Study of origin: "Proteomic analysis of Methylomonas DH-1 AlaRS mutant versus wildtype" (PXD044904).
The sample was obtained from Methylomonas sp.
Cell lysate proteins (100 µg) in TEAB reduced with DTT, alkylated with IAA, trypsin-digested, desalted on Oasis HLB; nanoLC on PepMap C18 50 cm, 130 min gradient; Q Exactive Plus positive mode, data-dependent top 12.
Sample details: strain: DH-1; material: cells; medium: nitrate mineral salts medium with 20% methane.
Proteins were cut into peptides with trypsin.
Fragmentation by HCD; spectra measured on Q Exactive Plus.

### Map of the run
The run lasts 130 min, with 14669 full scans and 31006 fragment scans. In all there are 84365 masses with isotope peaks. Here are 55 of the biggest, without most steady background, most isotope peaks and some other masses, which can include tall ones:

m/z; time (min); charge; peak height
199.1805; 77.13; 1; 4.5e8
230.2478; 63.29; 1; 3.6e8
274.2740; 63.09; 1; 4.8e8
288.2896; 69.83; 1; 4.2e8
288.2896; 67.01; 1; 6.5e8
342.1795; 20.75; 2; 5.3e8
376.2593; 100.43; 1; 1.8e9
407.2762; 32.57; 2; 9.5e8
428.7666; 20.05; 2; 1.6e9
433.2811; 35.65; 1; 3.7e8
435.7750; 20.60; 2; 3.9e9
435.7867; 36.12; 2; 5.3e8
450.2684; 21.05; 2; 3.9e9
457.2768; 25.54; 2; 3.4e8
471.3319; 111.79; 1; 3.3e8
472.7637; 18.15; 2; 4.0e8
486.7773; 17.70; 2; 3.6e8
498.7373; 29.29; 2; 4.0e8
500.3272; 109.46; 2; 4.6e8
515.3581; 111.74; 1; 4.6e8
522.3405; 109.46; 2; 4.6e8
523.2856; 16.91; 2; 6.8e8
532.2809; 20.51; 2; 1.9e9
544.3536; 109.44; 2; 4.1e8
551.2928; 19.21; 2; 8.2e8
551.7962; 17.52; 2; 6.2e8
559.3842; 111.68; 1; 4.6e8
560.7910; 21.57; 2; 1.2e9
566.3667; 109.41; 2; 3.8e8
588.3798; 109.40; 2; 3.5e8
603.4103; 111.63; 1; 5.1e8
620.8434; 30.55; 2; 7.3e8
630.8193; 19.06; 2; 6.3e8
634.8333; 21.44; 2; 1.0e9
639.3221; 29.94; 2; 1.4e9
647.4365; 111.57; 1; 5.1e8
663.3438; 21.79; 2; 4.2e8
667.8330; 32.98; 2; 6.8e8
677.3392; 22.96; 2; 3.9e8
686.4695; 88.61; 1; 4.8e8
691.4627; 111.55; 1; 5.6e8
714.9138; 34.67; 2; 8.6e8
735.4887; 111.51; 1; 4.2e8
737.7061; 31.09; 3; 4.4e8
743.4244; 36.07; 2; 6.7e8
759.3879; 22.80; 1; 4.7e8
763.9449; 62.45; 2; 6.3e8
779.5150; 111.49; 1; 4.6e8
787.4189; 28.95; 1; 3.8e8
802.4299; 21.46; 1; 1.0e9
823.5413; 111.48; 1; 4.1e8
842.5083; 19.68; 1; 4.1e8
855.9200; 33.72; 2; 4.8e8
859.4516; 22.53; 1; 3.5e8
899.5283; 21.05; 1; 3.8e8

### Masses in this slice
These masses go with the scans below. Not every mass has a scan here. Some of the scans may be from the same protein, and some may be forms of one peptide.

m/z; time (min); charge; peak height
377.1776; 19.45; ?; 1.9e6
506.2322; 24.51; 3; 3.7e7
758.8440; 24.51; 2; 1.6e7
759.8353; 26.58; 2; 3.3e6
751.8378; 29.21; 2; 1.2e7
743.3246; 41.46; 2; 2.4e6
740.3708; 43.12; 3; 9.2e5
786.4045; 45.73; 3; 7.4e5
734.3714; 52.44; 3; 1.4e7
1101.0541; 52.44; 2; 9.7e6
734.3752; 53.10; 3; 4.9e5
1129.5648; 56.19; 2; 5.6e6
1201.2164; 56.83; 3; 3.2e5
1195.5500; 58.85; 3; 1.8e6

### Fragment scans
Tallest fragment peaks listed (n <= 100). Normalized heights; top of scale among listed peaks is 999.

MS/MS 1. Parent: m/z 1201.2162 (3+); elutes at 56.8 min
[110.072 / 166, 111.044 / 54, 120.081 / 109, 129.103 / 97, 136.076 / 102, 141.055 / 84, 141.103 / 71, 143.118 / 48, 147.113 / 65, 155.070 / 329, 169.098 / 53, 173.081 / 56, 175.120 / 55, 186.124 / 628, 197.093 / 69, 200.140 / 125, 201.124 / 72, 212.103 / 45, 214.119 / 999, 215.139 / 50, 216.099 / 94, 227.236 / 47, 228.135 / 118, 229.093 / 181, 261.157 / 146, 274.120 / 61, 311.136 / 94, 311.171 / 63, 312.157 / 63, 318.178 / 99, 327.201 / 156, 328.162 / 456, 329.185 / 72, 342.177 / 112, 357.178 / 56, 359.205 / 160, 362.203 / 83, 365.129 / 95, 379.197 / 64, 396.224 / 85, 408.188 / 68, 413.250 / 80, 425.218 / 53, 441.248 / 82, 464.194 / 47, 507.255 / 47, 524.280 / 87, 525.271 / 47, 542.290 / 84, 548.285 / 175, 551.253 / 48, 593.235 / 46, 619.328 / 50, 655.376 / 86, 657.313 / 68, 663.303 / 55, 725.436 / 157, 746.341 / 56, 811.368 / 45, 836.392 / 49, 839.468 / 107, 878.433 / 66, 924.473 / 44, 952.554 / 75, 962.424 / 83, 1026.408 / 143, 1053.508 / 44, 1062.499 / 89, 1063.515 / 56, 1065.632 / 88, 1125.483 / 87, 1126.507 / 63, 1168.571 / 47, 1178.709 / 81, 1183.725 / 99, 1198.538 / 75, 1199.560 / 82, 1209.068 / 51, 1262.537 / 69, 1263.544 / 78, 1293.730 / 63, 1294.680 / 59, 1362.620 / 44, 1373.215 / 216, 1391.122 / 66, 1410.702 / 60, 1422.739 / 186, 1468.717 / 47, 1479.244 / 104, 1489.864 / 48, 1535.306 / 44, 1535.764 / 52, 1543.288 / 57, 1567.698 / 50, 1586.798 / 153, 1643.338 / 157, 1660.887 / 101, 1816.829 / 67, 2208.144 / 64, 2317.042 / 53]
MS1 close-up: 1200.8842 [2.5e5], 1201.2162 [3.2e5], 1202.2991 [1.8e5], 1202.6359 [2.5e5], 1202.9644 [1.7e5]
Likeliest peptide: VNNLTDYGC(+57.02)FVEIEEGVEGLVHVSEM(+15.99)DWTNK as its M+2 isotope
Conf.: very high, 99%
Peak assignments: 110.072 [H immonium], 120.081 [F immonium], 129.103 [y1-H2O], 136.076 [Y immonium], 147.113 [y1], 186.124 [a2], 197.093 [b2-NH3], 214.119 [b2], 261.157 [y2], 311.136 [b3-NH3], 328.162 [b3], 342.177 [int. NNL], 362.203 [y3], 365.129 [int. GC(+57.02)F], 413.250 [a4], 441.248 [b4], 464.194 [int. GC(+57.02)FV], 524.280 [b5-H2O], 525.271 [b5-NH3], 542.290 [b5], 548.285 [y4], 657.313 [b6], 663.303 [y5], 746.341 [y6-CH4SO], 1026.408 [y8], 1125.483 [y9], 1198.538 [y10-CH4SO], 1199.560 [y21-H2O++], 1262.537 [y10], 1263.544 [y10 isotope], 1410.702 [y12-CH4SO], 1816.829 [y16], 2317.042 [y20]

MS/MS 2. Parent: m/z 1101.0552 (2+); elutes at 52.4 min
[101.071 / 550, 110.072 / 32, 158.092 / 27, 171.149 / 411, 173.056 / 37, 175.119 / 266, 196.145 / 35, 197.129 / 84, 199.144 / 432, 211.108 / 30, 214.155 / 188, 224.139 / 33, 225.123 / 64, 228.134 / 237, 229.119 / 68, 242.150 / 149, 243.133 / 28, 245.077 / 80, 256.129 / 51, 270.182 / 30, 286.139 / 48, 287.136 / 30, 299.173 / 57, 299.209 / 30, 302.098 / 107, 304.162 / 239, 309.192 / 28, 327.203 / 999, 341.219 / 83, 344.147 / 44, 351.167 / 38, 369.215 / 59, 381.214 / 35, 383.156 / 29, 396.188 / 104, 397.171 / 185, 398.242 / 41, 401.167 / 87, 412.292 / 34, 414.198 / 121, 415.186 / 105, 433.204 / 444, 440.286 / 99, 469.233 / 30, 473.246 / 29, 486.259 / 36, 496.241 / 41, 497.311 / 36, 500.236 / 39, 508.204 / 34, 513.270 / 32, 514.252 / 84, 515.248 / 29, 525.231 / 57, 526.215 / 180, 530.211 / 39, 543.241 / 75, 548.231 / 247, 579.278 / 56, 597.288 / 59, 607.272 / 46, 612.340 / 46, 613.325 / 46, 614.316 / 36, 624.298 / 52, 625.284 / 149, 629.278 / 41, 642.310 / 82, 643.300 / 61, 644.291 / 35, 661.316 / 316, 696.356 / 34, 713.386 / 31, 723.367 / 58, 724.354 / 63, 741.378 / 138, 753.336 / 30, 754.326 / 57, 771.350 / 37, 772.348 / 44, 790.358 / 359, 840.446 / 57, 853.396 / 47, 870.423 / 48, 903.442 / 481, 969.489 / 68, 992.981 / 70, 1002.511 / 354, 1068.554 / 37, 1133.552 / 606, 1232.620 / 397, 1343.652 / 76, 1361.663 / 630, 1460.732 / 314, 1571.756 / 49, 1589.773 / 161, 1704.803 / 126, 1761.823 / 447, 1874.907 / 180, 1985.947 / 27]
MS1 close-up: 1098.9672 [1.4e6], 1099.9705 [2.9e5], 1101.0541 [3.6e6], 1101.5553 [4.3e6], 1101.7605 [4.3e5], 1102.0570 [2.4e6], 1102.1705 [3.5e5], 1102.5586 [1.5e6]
Likeliest peptide: VVQLGDEVEVMVLEIDEER
Conf.: very high, 99%
Peak assignments: 101.071 [Q immonium], 158.092 [y1-NH3], 171.149 [a2], 173.056 [int. GD], 175.119 [y1], 199.144 [b2], 211.108 [int. EV-H2O], 214.155 [int. QL-CO], 225.123 [int. LE-H2O], 228.134 [int. VQ], 229.119 [int. EV], 242.150 [int. QL], 243.133 [int. LE], 245.077 [int. DE], 286.139 [int. LGD], 287.136 [y2-NH3], 299.173 [int. QLG], 299.209 [a3], 302.098 [int. GDE], 304.162 [y2], 309.192 [b3-H2O], 327.203 [b3], 341.219 [int. VQL], 344.147 [int. DEV], 398.242 [int. VQLG], 401.167 [int. GDEV], 412.292 [a4], 414.198 [int. QLGD], 415.186 [int. LGDE], 433.204 [y3], 440.286 [b4], 473.246 [int. MVLE], 497.311 [b5], 548.231 [y4], 612.340 [b6], 643.300 [y5-H2O], 644.291 [y5-NH3], 661.316 [y5], 713.386 [a7], 723.367 [b7-H2O], 724.354 [b7-NH3], 741.378 [b7], 772.348 [y6-H2O], 790.358 [y6], 840.446 [b8], 903.442 [y7], 969.489 [b9], 992.981 [y17-H2O++], 1002.511 [y8], 1068.554 [b10], 1133.552 [y9], 1232.620 [y10], 1343.652 [y11-H2O], 1361.663 [y11], 1460.732 [y12], 1571.756 [y13-H2O], 1589.773 [y13], 1704.803 [y14], 1761.823 [y15], 1874.907 [y16], 1985.947 [y17-NH3]

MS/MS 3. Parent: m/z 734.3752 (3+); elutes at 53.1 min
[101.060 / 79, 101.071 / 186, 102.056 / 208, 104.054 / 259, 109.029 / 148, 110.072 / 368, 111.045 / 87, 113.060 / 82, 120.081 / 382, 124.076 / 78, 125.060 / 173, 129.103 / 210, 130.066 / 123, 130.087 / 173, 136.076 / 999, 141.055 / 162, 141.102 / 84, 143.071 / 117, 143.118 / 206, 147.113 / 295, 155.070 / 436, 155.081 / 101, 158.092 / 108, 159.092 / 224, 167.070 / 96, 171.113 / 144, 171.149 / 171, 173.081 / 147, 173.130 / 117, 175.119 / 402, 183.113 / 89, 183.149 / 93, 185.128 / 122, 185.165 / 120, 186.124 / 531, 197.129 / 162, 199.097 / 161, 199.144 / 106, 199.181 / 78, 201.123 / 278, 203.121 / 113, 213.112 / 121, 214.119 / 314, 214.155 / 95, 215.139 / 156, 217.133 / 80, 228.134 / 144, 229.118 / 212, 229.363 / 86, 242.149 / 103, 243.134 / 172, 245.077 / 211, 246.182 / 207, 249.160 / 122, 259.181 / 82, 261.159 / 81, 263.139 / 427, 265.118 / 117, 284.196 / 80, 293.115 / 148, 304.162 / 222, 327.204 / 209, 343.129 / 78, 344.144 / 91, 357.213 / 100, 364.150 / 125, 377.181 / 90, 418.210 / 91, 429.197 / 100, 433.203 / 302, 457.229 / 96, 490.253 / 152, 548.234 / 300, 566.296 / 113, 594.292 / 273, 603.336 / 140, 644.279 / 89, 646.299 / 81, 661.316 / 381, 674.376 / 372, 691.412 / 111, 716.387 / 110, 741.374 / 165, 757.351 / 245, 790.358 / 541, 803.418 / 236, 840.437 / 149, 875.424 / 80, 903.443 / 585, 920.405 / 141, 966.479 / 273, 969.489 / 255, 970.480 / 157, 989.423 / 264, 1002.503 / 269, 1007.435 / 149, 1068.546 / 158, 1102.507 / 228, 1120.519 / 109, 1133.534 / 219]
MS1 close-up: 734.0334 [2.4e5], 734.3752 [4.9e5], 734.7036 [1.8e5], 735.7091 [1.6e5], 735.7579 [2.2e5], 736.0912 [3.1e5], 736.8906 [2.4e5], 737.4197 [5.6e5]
The same neutral mass as scan 2, at another charge. Recurring here: that scan's y2, y3, y4, y5, y6, y7, y8 and y9.
Likeliest peptide: VVQLGDEVEVMVLEIDEER
Conf.: very high, 99%
Peak assignments: 101.071 [Q immonium], 102.056 [E immonium], 104.054 [M immonium], 158.092 [y1-NH3], 171.149 [a2], 175.119 [y1], 199.144 [b2], 304.162 [y2], 327.204 [b3], 344.144 [int. DEV], 433.203 [y3], 457.229 [int. EVEV], 548.234 [y4], 644.279 [y5-NH3], 661.316 [y5], 741.374 [b7], 790.358 [y6], 840.437 [b8], 903.443 [y7], 969.489 [b9], 1002.503 [y8], 1068.546 [b10], 1133.534 [y9]

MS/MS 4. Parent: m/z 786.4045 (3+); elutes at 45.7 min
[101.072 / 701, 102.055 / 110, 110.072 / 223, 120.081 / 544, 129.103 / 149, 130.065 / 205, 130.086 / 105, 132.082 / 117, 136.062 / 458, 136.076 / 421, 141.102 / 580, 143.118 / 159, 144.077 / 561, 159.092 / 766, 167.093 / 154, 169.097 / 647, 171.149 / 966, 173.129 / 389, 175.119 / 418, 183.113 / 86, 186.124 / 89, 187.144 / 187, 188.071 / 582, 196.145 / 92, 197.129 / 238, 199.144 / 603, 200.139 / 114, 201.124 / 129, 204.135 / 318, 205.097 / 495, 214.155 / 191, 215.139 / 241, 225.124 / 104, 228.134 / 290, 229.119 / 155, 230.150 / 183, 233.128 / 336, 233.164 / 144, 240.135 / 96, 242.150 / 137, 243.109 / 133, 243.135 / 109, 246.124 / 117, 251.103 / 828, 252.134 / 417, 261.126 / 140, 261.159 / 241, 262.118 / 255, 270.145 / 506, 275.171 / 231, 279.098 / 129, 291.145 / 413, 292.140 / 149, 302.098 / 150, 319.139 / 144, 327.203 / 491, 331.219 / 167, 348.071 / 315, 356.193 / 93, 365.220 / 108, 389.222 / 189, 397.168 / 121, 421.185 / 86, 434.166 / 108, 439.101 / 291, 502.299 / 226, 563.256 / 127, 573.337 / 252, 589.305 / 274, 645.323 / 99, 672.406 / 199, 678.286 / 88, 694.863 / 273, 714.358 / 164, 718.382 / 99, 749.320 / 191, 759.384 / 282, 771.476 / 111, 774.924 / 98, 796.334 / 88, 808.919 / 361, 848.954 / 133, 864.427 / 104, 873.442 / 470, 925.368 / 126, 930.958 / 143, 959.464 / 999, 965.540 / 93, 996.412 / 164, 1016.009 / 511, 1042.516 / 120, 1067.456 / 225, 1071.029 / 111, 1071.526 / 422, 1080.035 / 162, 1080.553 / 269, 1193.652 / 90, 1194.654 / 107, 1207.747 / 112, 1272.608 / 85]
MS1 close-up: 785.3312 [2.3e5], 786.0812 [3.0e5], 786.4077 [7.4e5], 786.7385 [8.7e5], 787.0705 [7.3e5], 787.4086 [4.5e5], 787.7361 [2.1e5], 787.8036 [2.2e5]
Against scan 3, the neutral mass is about 156.09 Da heavier. The peaks in common include that scan's b2, b3 and y1. Moved by the same mass: scan 3's y3 to 589.305 (y4 here).
Likeliest peptide: VVQLGDEVEVMVLEIDEERR
Conf.: very high, 99%
Peak assignments: 101.072 [Q immonium], 102.055 [E immonium], 171.149 [a2], 175.119 [y1], 199.144 [b2], 302.098 [int. GDE], 327.203 [b3], 331.219 [y2], 589.305 [y4], 645.323 [y10++], 694.863 [y11++], 759.384 [y12++], 808.919 [y13++], 864.427 [y14-H2O++], 873.442 [y14++], 930.958 [y15++], 959.464 [y16++], 1016.009 [y17++], 1042.516 [y8-NH3], 1071.029 [y18-H2O++], 1071.526 [y18-NH3++], 1080.035 [y18++]

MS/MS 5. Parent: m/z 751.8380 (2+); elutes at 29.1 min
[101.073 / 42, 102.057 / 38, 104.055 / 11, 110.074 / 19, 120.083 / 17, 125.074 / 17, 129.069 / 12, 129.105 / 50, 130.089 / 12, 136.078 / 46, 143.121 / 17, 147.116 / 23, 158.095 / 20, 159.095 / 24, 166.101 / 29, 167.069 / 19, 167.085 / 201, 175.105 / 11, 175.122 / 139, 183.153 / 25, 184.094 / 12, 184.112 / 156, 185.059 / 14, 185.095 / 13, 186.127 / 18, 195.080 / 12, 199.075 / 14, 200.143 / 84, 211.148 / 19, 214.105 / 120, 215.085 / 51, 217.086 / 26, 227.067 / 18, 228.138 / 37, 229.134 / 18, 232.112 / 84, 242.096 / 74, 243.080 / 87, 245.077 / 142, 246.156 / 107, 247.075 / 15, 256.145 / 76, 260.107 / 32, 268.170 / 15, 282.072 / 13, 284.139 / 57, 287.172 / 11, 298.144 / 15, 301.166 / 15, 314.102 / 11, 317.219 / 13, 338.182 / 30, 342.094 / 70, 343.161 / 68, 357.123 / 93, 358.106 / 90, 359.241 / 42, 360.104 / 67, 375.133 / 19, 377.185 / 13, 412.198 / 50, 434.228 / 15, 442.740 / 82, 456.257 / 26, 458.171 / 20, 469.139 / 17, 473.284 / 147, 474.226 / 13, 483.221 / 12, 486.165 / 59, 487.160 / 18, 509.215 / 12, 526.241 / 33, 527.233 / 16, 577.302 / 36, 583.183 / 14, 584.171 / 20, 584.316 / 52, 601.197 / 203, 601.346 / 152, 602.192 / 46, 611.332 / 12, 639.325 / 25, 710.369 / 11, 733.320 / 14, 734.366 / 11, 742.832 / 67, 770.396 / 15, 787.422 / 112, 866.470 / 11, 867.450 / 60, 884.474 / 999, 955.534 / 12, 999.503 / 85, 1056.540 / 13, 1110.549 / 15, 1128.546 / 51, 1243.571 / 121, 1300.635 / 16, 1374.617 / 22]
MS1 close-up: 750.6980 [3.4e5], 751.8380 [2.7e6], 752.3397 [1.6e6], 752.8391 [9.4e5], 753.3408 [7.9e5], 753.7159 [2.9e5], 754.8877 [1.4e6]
Likeliest peptide: QMDEDPWQNIAR
Conf.: very high, 99%
Peak assignments: 158.095 [y1-NH3], 227.067 [int. DE-H2O], 232.112 [a2], 242.096 [b2-H2O], 243.080 [b2-NH3], 245.077 [int. DE], 246.156 [y2], 247.075 [int. MD], 256.145 [int. PW-CO], 260.107 [b2], 284.139 [int. PW], 342.094 [int. DED-H2O], 357.123 [b3-H2O], 358.106 [b3-NH3], 359.241 [y3], 360.104 [int. DED], 375.133 [b3], 412.198 [int. PWQ], 434.228 [y7-NH3++], 442.740 [y7++], 456.257 [y4-NH3], 473.284 [y4], 486.165 [b4-H2O], 526.241 [int. PWQN], 584.316 [y5-NH3], 601.197 [b5-H2O], 601.346 [y5], 639.325 [int. PWQNI], 742.832 [precursor-H2O++], 770.396 [y6-NH3], 787.422 [y6], 867.450 [y7-NH3], 884.474 [y7], 999.503 [y8], 1128.546 [y9], 1243.571 [y10], 1374.617 [y11]

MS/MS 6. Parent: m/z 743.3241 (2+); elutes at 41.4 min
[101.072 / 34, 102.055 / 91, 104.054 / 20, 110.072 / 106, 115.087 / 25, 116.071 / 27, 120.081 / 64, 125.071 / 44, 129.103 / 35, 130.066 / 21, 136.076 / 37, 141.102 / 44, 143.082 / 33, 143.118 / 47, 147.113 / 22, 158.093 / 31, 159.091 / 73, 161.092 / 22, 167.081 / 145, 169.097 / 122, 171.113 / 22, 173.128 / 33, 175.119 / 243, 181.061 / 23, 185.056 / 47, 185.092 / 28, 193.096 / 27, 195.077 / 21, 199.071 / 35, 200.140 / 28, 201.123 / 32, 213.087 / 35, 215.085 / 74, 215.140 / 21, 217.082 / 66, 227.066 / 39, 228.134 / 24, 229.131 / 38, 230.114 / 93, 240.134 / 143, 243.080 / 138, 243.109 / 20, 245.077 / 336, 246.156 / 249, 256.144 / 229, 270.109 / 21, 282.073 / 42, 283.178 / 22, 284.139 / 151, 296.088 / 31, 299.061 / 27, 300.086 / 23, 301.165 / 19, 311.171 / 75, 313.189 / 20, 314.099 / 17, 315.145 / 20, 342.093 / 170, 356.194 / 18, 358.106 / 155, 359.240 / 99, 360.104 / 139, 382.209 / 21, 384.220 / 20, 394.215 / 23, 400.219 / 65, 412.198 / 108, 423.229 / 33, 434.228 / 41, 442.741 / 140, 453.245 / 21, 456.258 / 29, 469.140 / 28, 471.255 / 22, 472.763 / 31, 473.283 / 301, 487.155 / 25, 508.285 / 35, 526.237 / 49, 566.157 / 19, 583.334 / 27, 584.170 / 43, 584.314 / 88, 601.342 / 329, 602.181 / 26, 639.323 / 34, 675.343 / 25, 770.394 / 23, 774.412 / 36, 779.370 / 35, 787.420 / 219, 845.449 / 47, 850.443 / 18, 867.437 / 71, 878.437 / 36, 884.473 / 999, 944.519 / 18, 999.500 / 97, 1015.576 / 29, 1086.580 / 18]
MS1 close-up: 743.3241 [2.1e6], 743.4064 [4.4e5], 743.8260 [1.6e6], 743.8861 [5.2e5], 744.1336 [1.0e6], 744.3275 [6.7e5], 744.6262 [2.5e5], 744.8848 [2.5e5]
Against scan 5, this peptide measures about 17.03 Da lighter. Shared peaks include that scan's y2, y3, y4, y5, y6, y7, y7++ and y8. Moved by the same mass: that scan's b2 to 243.080, b3 to 358.106.
Likeliest peptide: (-17.03)-QMDEDPWQNIAR
Conf.: very high, 99%
Peak assignments: 101.072 [Q immonium], 102.055 [E immonium], 104.054 [M immonium], 158.093 [y1-NH3], 159.091 [W immonium], 175.119 [y1], 185.092 [int. DP-CO], 200.140 [int. NI-CO], 213.087 [int. DP], 215.085 [a2], 217.082 [int. DE-CO], 227.066 [int. DE-H2O], 228.134 [int. NI], 229.131 [y2-NH3], 243.080 [b2], 243.109 [int. QN], 245.077 [int. DE], 246.156 [y2], 256.144 [int. PW-CO], 284.139 [int. PW], 315.145 [int. WQ], 342.093 [int. DED-H2O], 356.194 [int. QNI], 358.106 [b3], 359.240 [y3], 360.104 [int. DED], 394.215 [y6++], 412.198 [int. PWQ], 434.228 [y7-NH3++], 442.741 [y7++], 456.258 [y4-NH3], 469.140 [b4-H2O], 473.283 [y4], 526.237 [int. PWQN], 584.170 [b5-H2O], 584.314 [y5-NH3], 601.342 [y5], 602.181 [b5], 639.323 [int. PWQNI], 770.394 [y6-NH3], 787.420 [y6], 884.473 [y7], 999.500 [y8]

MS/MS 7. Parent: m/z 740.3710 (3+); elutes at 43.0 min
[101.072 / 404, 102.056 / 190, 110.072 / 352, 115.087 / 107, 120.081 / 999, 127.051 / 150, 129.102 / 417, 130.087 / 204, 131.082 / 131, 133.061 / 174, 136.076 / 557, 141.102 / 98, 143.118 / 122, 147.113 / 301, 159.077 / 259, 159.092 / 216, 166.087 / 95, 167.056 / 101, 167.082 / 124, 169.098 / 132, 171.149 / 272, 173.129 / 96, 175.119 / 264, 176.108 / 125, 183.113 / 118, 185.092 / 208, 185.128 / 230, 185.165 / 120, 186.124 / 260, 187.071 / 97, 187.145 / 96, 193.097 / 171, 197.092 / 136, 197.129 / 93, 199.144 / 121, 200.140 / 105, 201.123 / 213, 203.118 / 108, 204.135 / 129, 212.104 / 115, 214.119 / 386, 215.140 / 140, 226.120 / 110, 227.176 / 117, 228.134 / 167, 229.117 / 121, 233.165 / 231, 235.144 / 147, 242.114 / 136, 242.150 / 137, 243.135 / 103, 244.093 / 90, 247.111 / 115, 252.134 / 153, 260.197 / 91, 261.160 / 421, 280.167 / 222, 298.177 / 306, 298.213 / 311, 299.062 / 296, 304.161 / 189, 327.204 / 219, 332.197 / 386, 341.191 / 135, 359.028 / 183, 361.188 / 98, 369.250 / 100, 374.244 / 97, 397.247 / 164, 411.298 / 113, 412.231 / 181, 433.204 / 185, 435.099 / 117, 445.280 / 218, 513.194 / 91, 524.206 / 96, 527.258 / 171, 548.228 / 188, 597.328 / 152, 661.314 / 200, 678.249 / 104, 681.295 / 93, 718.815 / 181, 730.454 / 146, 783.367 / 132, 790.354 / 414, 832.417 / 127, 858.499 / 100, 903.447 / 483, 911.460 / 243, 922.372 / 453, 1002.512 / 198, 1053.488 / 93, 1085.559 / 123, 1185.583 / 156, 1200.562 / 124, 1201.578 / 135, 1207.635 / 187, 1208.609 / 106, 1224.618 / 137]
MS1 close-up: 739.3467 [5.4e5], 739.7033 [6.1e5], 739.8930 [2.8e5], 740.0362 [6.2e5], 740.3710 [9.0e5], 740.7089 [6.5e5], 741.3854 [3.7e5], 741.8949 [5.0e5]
Likeliest peptide: VVQLGDEVEVM(+15.99)VLEIDEER as its M+2 isotope
Conf.: high, 90%
Peak assignments: 101.072 [Q immonium], 102.056 [E immonium], 171.149 [a2], 175.119 [y1], 199.144 [b2], 304.161 [y2], 327.204 [b3], 433.204 [y3], 548.228 [y4], 661.314 [y5], 790.354 [y6], 903.447 [y7], 1002.512 [y8]

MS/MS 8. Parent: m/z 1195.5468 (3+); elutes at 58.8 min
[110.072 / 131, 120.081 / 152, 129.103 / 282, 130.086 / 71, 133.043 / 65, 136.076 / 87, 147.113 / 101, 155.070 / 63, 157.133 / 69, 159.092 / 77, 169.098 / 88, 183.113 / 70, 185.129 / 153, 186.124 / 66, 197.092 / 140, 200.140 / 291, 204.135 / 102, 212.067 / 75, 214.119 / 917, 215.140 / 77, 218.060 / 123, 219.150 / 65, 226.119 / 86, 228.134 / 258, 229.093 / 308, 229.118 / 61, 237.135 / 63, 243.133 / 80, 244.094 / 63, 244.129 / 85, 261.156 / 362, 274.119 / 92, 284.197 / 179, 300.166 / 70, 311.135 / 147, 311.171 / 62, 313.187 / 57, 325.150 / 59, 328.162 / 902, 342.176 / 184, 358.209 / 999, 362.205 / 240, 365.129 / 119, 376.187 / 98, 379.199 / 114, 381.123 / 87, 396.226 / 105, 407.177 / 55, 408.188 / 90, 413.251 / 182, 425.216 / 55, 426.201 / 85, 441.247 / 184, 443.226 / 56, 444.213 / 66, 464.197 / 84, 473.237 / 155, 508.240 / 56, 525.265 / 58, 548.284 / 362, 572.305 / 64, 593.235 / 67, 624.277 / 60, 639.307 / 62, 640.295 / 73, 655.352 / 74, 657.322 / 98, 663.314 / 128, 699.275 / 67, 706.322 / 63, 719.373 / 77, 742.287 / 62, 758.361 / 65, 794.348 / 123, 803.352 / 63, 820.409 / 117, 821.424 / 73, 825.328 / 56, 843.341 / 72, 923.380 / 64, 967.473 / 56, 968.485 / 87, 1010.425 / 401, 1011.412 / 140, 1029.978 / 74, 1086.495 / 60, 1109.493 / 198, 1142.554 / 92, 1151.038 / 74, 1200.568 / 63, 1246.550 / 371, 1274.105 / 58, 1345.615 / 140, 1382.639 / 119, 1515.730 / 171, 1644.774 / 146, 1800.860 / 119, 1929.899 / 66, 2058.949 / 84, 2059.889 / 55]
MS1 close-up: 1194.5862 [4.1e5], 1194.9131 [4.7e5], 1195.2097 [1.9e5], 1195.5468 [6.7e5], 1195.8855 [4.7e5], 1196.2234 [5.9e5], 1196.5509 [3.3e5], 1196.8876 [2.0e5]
Likeliest peptide: VNNLTDYGC(+57.02)FVEIEEGVEGLVHVSEMDWTNK as its M+1 isotope
Conf.: very high, 99%
Peak assignments: 110.072 [H immonium], 120.081 [F immonium], 129.103 [y1-H2O], 130.086 [y1-NH3], 133.043 [C(cam) immonium], 136.076 [Y immonium], 147.113 [y1], 159.092 [W immonium], 186.124 [a2], 197.092 [b2-NH3], 200.140 [int. NL-CO], 214.119 [b2], 215.140 [int. LT], 218.060 [int. GC(+57.02)], 228.134 [int. NL], 229.093 [int. NN], 229.118 [int. VE], 237.135 [int. VH], 243.133 [int. EI], 244.129 [y2-NH3], 261.156 [y2], 300.166 [a3], 311.135 [b3-NH3], 328.162 [b3], 342.176 [int. NNL], 362.205 [y3], 365.129 [int. GC(+57.02)F], 376.187 [int. FVE], 381.123 [int. YGC(+57.02)], 407.177 [int. C(+57.02)FV], 413.251 [a4], 441.247 [b4], 443.226 [int. NNLT], 444.213 [int. NLTD], 464.197 [int. GC(+57.02)FV], 525.265 [b5-NH3], 548.284 [y4], 639.307 [b6-H2O], 640.295 [b6-NH3], 657.322 [b6], 663.314 [y5], 758.361 [y13++], 794.348 [y6], 803.352 [b7-NH3], 1010.425 [y8], 1029.978 [y18++], 1109.493 [y9], 1151.038 [y20++], 1200.568 [y21++], 1246.550 [y10], 1274.105 [y22++], 1345.615 [y11], 1382.639 [y24++], 1515.730 [y13], 1644.774 [y14], 1800.860 [y16], 1929.899 [y17], 2058.949 [y18]

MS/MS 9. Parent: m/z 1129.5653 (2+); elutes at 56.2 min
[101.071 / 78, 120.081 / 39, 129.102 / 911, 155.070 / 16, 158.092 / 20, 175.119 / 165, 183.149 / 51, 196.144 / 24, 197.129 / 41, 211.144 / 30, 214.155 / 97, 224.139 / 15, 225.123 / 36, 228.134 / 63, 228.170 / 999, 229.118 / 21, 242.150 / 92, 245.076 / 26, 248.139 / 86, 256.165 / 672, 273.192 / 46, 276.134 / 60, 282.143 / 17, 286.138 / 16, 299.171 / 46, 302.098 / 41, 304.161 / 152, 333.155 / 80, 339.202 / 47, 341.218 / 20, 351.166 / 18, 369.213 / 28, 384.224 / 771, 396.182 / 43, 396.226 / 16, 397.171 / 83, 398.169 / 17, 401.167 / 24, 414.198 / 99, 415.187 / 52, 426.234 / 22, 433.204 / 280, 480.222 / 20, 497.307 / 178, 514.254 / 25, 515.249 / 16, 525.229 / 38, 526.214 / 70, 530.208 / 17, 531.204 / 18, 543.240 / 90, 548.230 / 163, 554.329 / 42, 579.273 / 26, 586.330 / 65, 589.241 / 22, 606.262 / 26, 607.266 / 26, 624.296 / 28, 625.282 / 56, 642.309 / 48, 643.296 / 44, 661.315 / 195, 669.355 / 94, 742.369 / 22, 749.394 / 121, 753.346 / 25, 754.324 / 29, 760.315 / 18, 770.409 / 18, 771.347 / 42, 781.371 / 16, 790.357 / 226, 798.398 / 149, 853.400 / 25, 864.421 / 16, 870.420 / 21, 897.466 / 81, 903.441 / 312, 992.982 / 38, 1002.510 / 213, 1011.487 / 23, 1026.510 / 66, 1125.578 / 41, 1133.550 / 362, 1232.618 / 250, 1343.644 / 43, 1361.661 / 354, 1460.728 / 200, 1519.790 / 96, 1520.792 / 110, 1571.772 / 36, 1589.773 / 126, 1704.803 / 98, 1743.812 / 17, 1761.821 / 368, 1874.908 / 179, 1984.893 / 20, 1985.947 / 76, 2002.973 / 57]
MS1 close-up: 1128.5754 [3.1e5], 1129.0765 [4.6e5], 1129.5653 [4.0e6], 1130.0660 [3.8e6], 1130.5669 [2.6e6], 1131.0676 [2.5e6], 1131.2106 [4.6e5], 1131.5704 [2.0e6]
Relative to scan 3, the neutral mass is about 57.01 Da heavier. Recurring here: scan 3's y2, y3, y4, y5, y6, y7, y8 and y9. Shifted by that mass: scan 3's b3 to 384.224, b7 to 798.398, b8 to 897.466, b9 to 1026.510, b10 to 1125.578.
Likeliest peptide: (+57.02)-VVQLGDEVEVMVLEIDEER
Conf.: moderate, 70%
Runners-up: none of these - very low, 30%
Peak assignments: 101.071 [Q immonium], 129.102 [a1], 158.092 [y1-NH3], 175.119 [y1], 214.155 [int. QL-CO], 228.134 [int. VQ], 228.170 [a2], 229.118 [int. EV], 242.150 [int. QL], 245.076 [int. DE], 256.165 [b2], 286.138 [int. LGD], 299.171 [int. QLG], 302.098 [int. GDE], 304.161 [y2], 341.218 [int. VQL], 384.224 [b3], 401.167 [int. GDEV], 414.198 [int. QLGD], 433.204 [y3], 497.307 [b4], 531.204 [y4-NH3], 548.230 [y4], 554.329 [b5], 661.315 [y5], 669.355 [b6], 770.409 [a7], 781.371 [b7-NH3], 790.357 [y6], 798.398 [b7], 897.466 [b8], 903.441 [y7], 992.982 [y17-H2O++], 1002.510 [y8], 1026.510 [b9], 1125.578 [b10], 1133.550 [y9], 1232.618 [y10], 1343.644 [y11-H2O], 1361.661 [y11], 1460.728 [y12], 1571.772 [y13-H2O], 1589.773 [y13], 1704.803 [y14], 1743.812 [y15-H2O], 1761.821 [y15], 1874.908 [y16], 1985.947 [y17-NH3], 2002.973 [y17]

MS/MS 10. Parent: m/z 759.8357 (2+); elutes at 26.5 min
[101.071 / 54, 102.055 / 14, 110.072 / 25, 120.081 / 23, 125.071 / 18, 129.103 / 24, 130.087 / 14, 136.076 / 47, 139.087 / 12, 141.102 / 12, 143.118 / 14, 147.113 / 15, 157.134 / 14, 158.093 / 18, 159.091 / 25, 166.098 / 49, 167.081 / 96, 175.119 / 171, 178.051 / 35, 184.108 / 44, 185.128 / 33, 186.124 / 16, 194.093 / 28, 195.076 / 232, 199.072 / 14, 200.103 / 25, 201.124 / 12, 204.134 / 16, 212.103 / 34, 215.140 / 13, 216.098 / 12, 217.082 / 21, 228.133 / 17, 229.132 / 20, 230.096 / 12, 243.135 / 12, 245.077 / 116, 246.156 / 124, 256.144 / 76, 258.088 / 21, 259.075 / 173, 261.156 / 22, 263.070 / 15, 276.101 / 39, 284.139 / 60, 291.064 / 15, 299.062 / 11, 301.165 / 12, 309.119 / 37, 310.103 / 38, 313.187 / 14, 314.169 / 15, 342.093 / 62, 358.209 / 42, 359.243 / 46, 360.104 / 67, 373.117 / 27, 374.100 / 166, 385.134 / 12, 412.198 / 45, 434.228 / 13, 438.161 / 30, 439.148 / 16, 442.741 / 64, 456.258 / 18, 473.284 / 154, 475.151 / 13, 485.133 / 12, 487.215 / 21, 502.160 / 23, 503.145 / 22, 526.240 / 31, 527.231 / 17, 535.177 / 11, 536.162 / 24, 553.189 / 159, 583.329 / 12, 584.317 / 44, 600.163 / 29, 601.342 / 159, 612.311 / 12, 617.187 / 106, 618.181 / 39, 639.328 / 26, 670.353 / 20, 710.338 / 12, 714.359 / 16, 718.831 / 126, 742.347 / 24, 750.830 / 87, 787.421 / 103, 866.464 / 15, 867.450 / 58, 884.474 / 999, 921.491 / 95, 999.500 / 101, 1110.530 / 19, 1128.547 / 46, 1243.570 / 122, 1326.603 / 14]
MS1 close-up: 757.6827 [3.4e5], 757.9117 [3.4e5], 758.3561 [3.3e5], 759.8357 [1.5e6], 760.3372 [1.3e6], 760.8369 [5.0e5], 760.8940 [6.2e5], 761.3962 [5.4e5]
Relative to scan 5, this peptide measures about 16.00 Da heavier. The peaks in common include that scan's y4, y5, y6, y7, y7++, y8, y9 and y10. Moved by the same mass: that scan's b2 to 276.101.
Likeliest peptide: QM(+15.99)DEDPWQNIAR
Conf.: very high, 99%
Peak assignments: 101.071 [a1], 102.055 [E immonium], 157.134 [int. IA-CO], 158.093 [y1-NH3], 159.091 [W immonium], 175.119 [y1], 185.128 [int. IA], 212.103 [b2-CH4SO], 217.082 [int. DE-CO], 228.133 [int. NI], 229.132 [y2-NH3], 245.077 [int. DE], 246.156 [y2], 256.144 [int. PW-CO], 258.088 [b2-H2O], 259.075 [b2-NH3], 263.070 [int. M(+15.99)D], 276.101 [b2], 284.139 [int. PW], 342.093 [int. DED-H2O], 359.243 [y3], 360.104 [int. DED], 373.117 [b3-H2O], 374.100 [b3-NH3], 412.198 [int. PWQ], 434.228 [y7-NH3++], 442.741 [y7++], 456.258 [y4-NH3], 473.284 [y4], 502.160 [b4-H2O], 503.145 [b4-NH3], 526.240 [int. PWQN], 584.317 [y5-NH3], 601.342 [y5], 617.187 [b5-H2O], 639.328 [int. PWQNI], 750.830 [precursor-H2O++], 787.421 [y6], 867.450 [y7-NH3], 884.474 [y7], 999.500 [y8], 1110.530 [y9-H2O], 1128.547 [y9], 1243.570 [y10], 1326.603 [y11-CH4SO]

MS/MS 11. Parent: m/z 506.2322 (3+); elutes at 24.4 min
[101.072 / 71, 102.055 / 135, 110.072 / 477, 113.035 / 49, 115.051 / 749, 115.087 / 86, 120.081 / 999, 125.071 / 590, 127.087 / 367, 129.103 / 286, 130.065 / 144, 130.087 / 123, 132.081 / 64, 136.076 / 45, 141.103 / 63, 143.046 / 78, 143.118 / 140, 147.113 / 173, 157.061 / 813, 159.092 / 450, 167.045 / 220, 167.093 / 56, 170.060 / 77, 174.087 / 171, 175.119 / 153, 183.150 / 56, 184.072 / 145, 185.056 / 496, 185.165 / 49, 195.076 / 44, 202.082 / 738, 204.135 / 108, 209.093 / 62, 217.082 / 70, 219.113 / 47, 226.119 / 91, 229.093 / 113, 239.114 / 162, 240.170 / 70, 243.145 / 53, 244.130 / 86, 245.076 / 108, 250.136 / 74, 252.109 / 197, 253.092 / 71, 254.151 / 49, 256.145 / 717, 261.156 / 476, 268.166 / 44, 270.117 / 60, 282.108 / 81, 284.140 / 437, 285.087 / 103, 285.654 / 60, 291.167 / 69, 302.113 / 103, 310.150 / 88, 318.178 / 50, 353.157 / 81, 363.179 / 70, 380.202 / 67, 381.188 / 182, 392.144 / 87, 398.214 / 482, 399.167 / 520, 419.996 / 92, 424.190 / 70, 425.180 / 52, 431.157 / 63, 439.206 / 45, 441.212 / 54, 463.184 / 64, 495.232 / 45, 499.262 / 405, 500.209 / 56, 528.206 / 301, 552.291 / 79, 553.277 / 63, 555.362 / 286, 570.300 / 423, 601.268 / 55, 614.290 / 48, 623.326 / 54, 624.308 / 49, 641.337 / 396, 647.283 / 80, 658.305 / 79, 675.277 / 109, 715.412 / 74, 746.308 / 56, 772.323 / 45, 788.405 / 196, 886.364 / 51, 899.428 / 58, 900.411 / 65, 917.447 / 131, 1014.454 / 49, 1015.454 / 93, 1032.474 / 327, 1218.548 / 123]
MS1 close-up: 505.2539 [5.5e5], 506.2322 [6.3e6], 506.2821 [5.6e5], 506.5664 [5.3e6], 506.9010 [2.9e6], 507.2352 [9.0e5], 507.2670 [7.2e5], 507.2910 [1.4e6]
Likeliest peptide: SNPWDEFAATHNK
Conf.: very high, 99%
Peak assignments: 102.055 [E immonium], 110.072 [H immonium], 120.081 [F immonium], 129.103 [y1-H2O], 130.087 [y1-NH3], 147.113 [y1], 159.092 [W immonium], 174.087 [a2], 184.072 [b2-H2O], 185.056 [b2-NH3], 202.082 [b2], 217.082 [int. DE-CO], 219.113 [int. FA], 239.114 [int. TH], 243.145 [y2-H2O], 244.130 [y2-NH3], 245.076 [int. DE], 250.136 [y4++], 252.109 [int. HN], 256.145 [int. PW-CO], 261.156 [y2], 282.108 [b3-NH3], 284.140 [int. PW], 285.654 [y5++], 302.113 [int. WD], 310.150 [int. ATH], 353.157 [int. THN], 380.202 [y3-H2O], 381.188 [y3-NH3], 392.144 [int. DEF], 398.214 [y3], 399.167 [int. PWD], 431.157 [int. WDE], 439.206 [y11+++], 463.184 [int. DEFA], 499.262 [y4], 528.206 [int. PWDE], 552.291 [y5-H2O], 553.277 [y5-NH3], 570.300 [y5], 601.268 [y10-NH3++], 623.326 [y6-H2O], 624.308 [y6-NH3], 641.337 [y6], 658.305 [y11++], 675.277 [int. PWDEF], 788.405 [y7], 917.447 [y8], 1015.454 [y9-NH3], 1032.474 [y9], 1218.548 [y10]

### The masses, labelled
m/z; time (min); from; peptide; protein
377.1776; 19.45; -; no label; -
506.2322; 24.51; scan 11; SNPWDEFAATHNK; rpsA
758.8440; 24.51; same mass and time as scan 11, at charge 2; SNPWDEFAATHNK; rpsA
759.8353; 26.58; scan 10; QM(+15.99)DEDPWQNIAR; rpsA
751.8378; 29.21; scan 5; QMDEDPWQNIAR; rpsA
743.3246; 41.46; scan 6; (-17.03)-QMDEDPWQNIAR; rpsA
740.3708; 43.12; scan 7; VVQLGDEVEVM(+15.99)VLEIDEER as its M+2 isotope; rpsA
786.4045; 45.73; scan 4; VVQLGDEVEVMVLEIDEERR; rpsA
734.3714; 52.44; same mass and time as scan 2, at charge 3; VVQLGDEVEVMVLEIDEER; rpsA
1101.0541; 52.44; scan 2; VVQLGDEVEVMVLEIDEER; rpsA
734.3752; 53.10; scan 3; VVQLGDEVEVMVLEIDEER; rpsA
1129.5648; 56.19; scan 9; (+57.02)-VVQLGDEVEVMVLEIDEER (uncertain); rpsA, if the peptide is right
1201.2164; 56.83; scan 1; VNNLTDYGC(+57.02)FVEIEEGVEGLVHVSEM(+15.99)DWTNK as its M+2 isotope; rpsA
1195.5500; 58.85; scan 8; VNNLTDYGC(+57.02)FVEIEEGVEGLVHVSEMDWTNK as its M+1 isotope; rpsA

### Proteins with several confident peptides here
- Scans 1, 2, 3, 4, 5, 6, 7, 8, 10 and 11: 5 peptides of 30S ribosomal protein S1 (rpsA, A0A177N734, Methylomonas koyamae). These scans cover residues 261-272, 284-314, 321-340 and 351-363 of its 553 residues. Scan 9 may belong here too.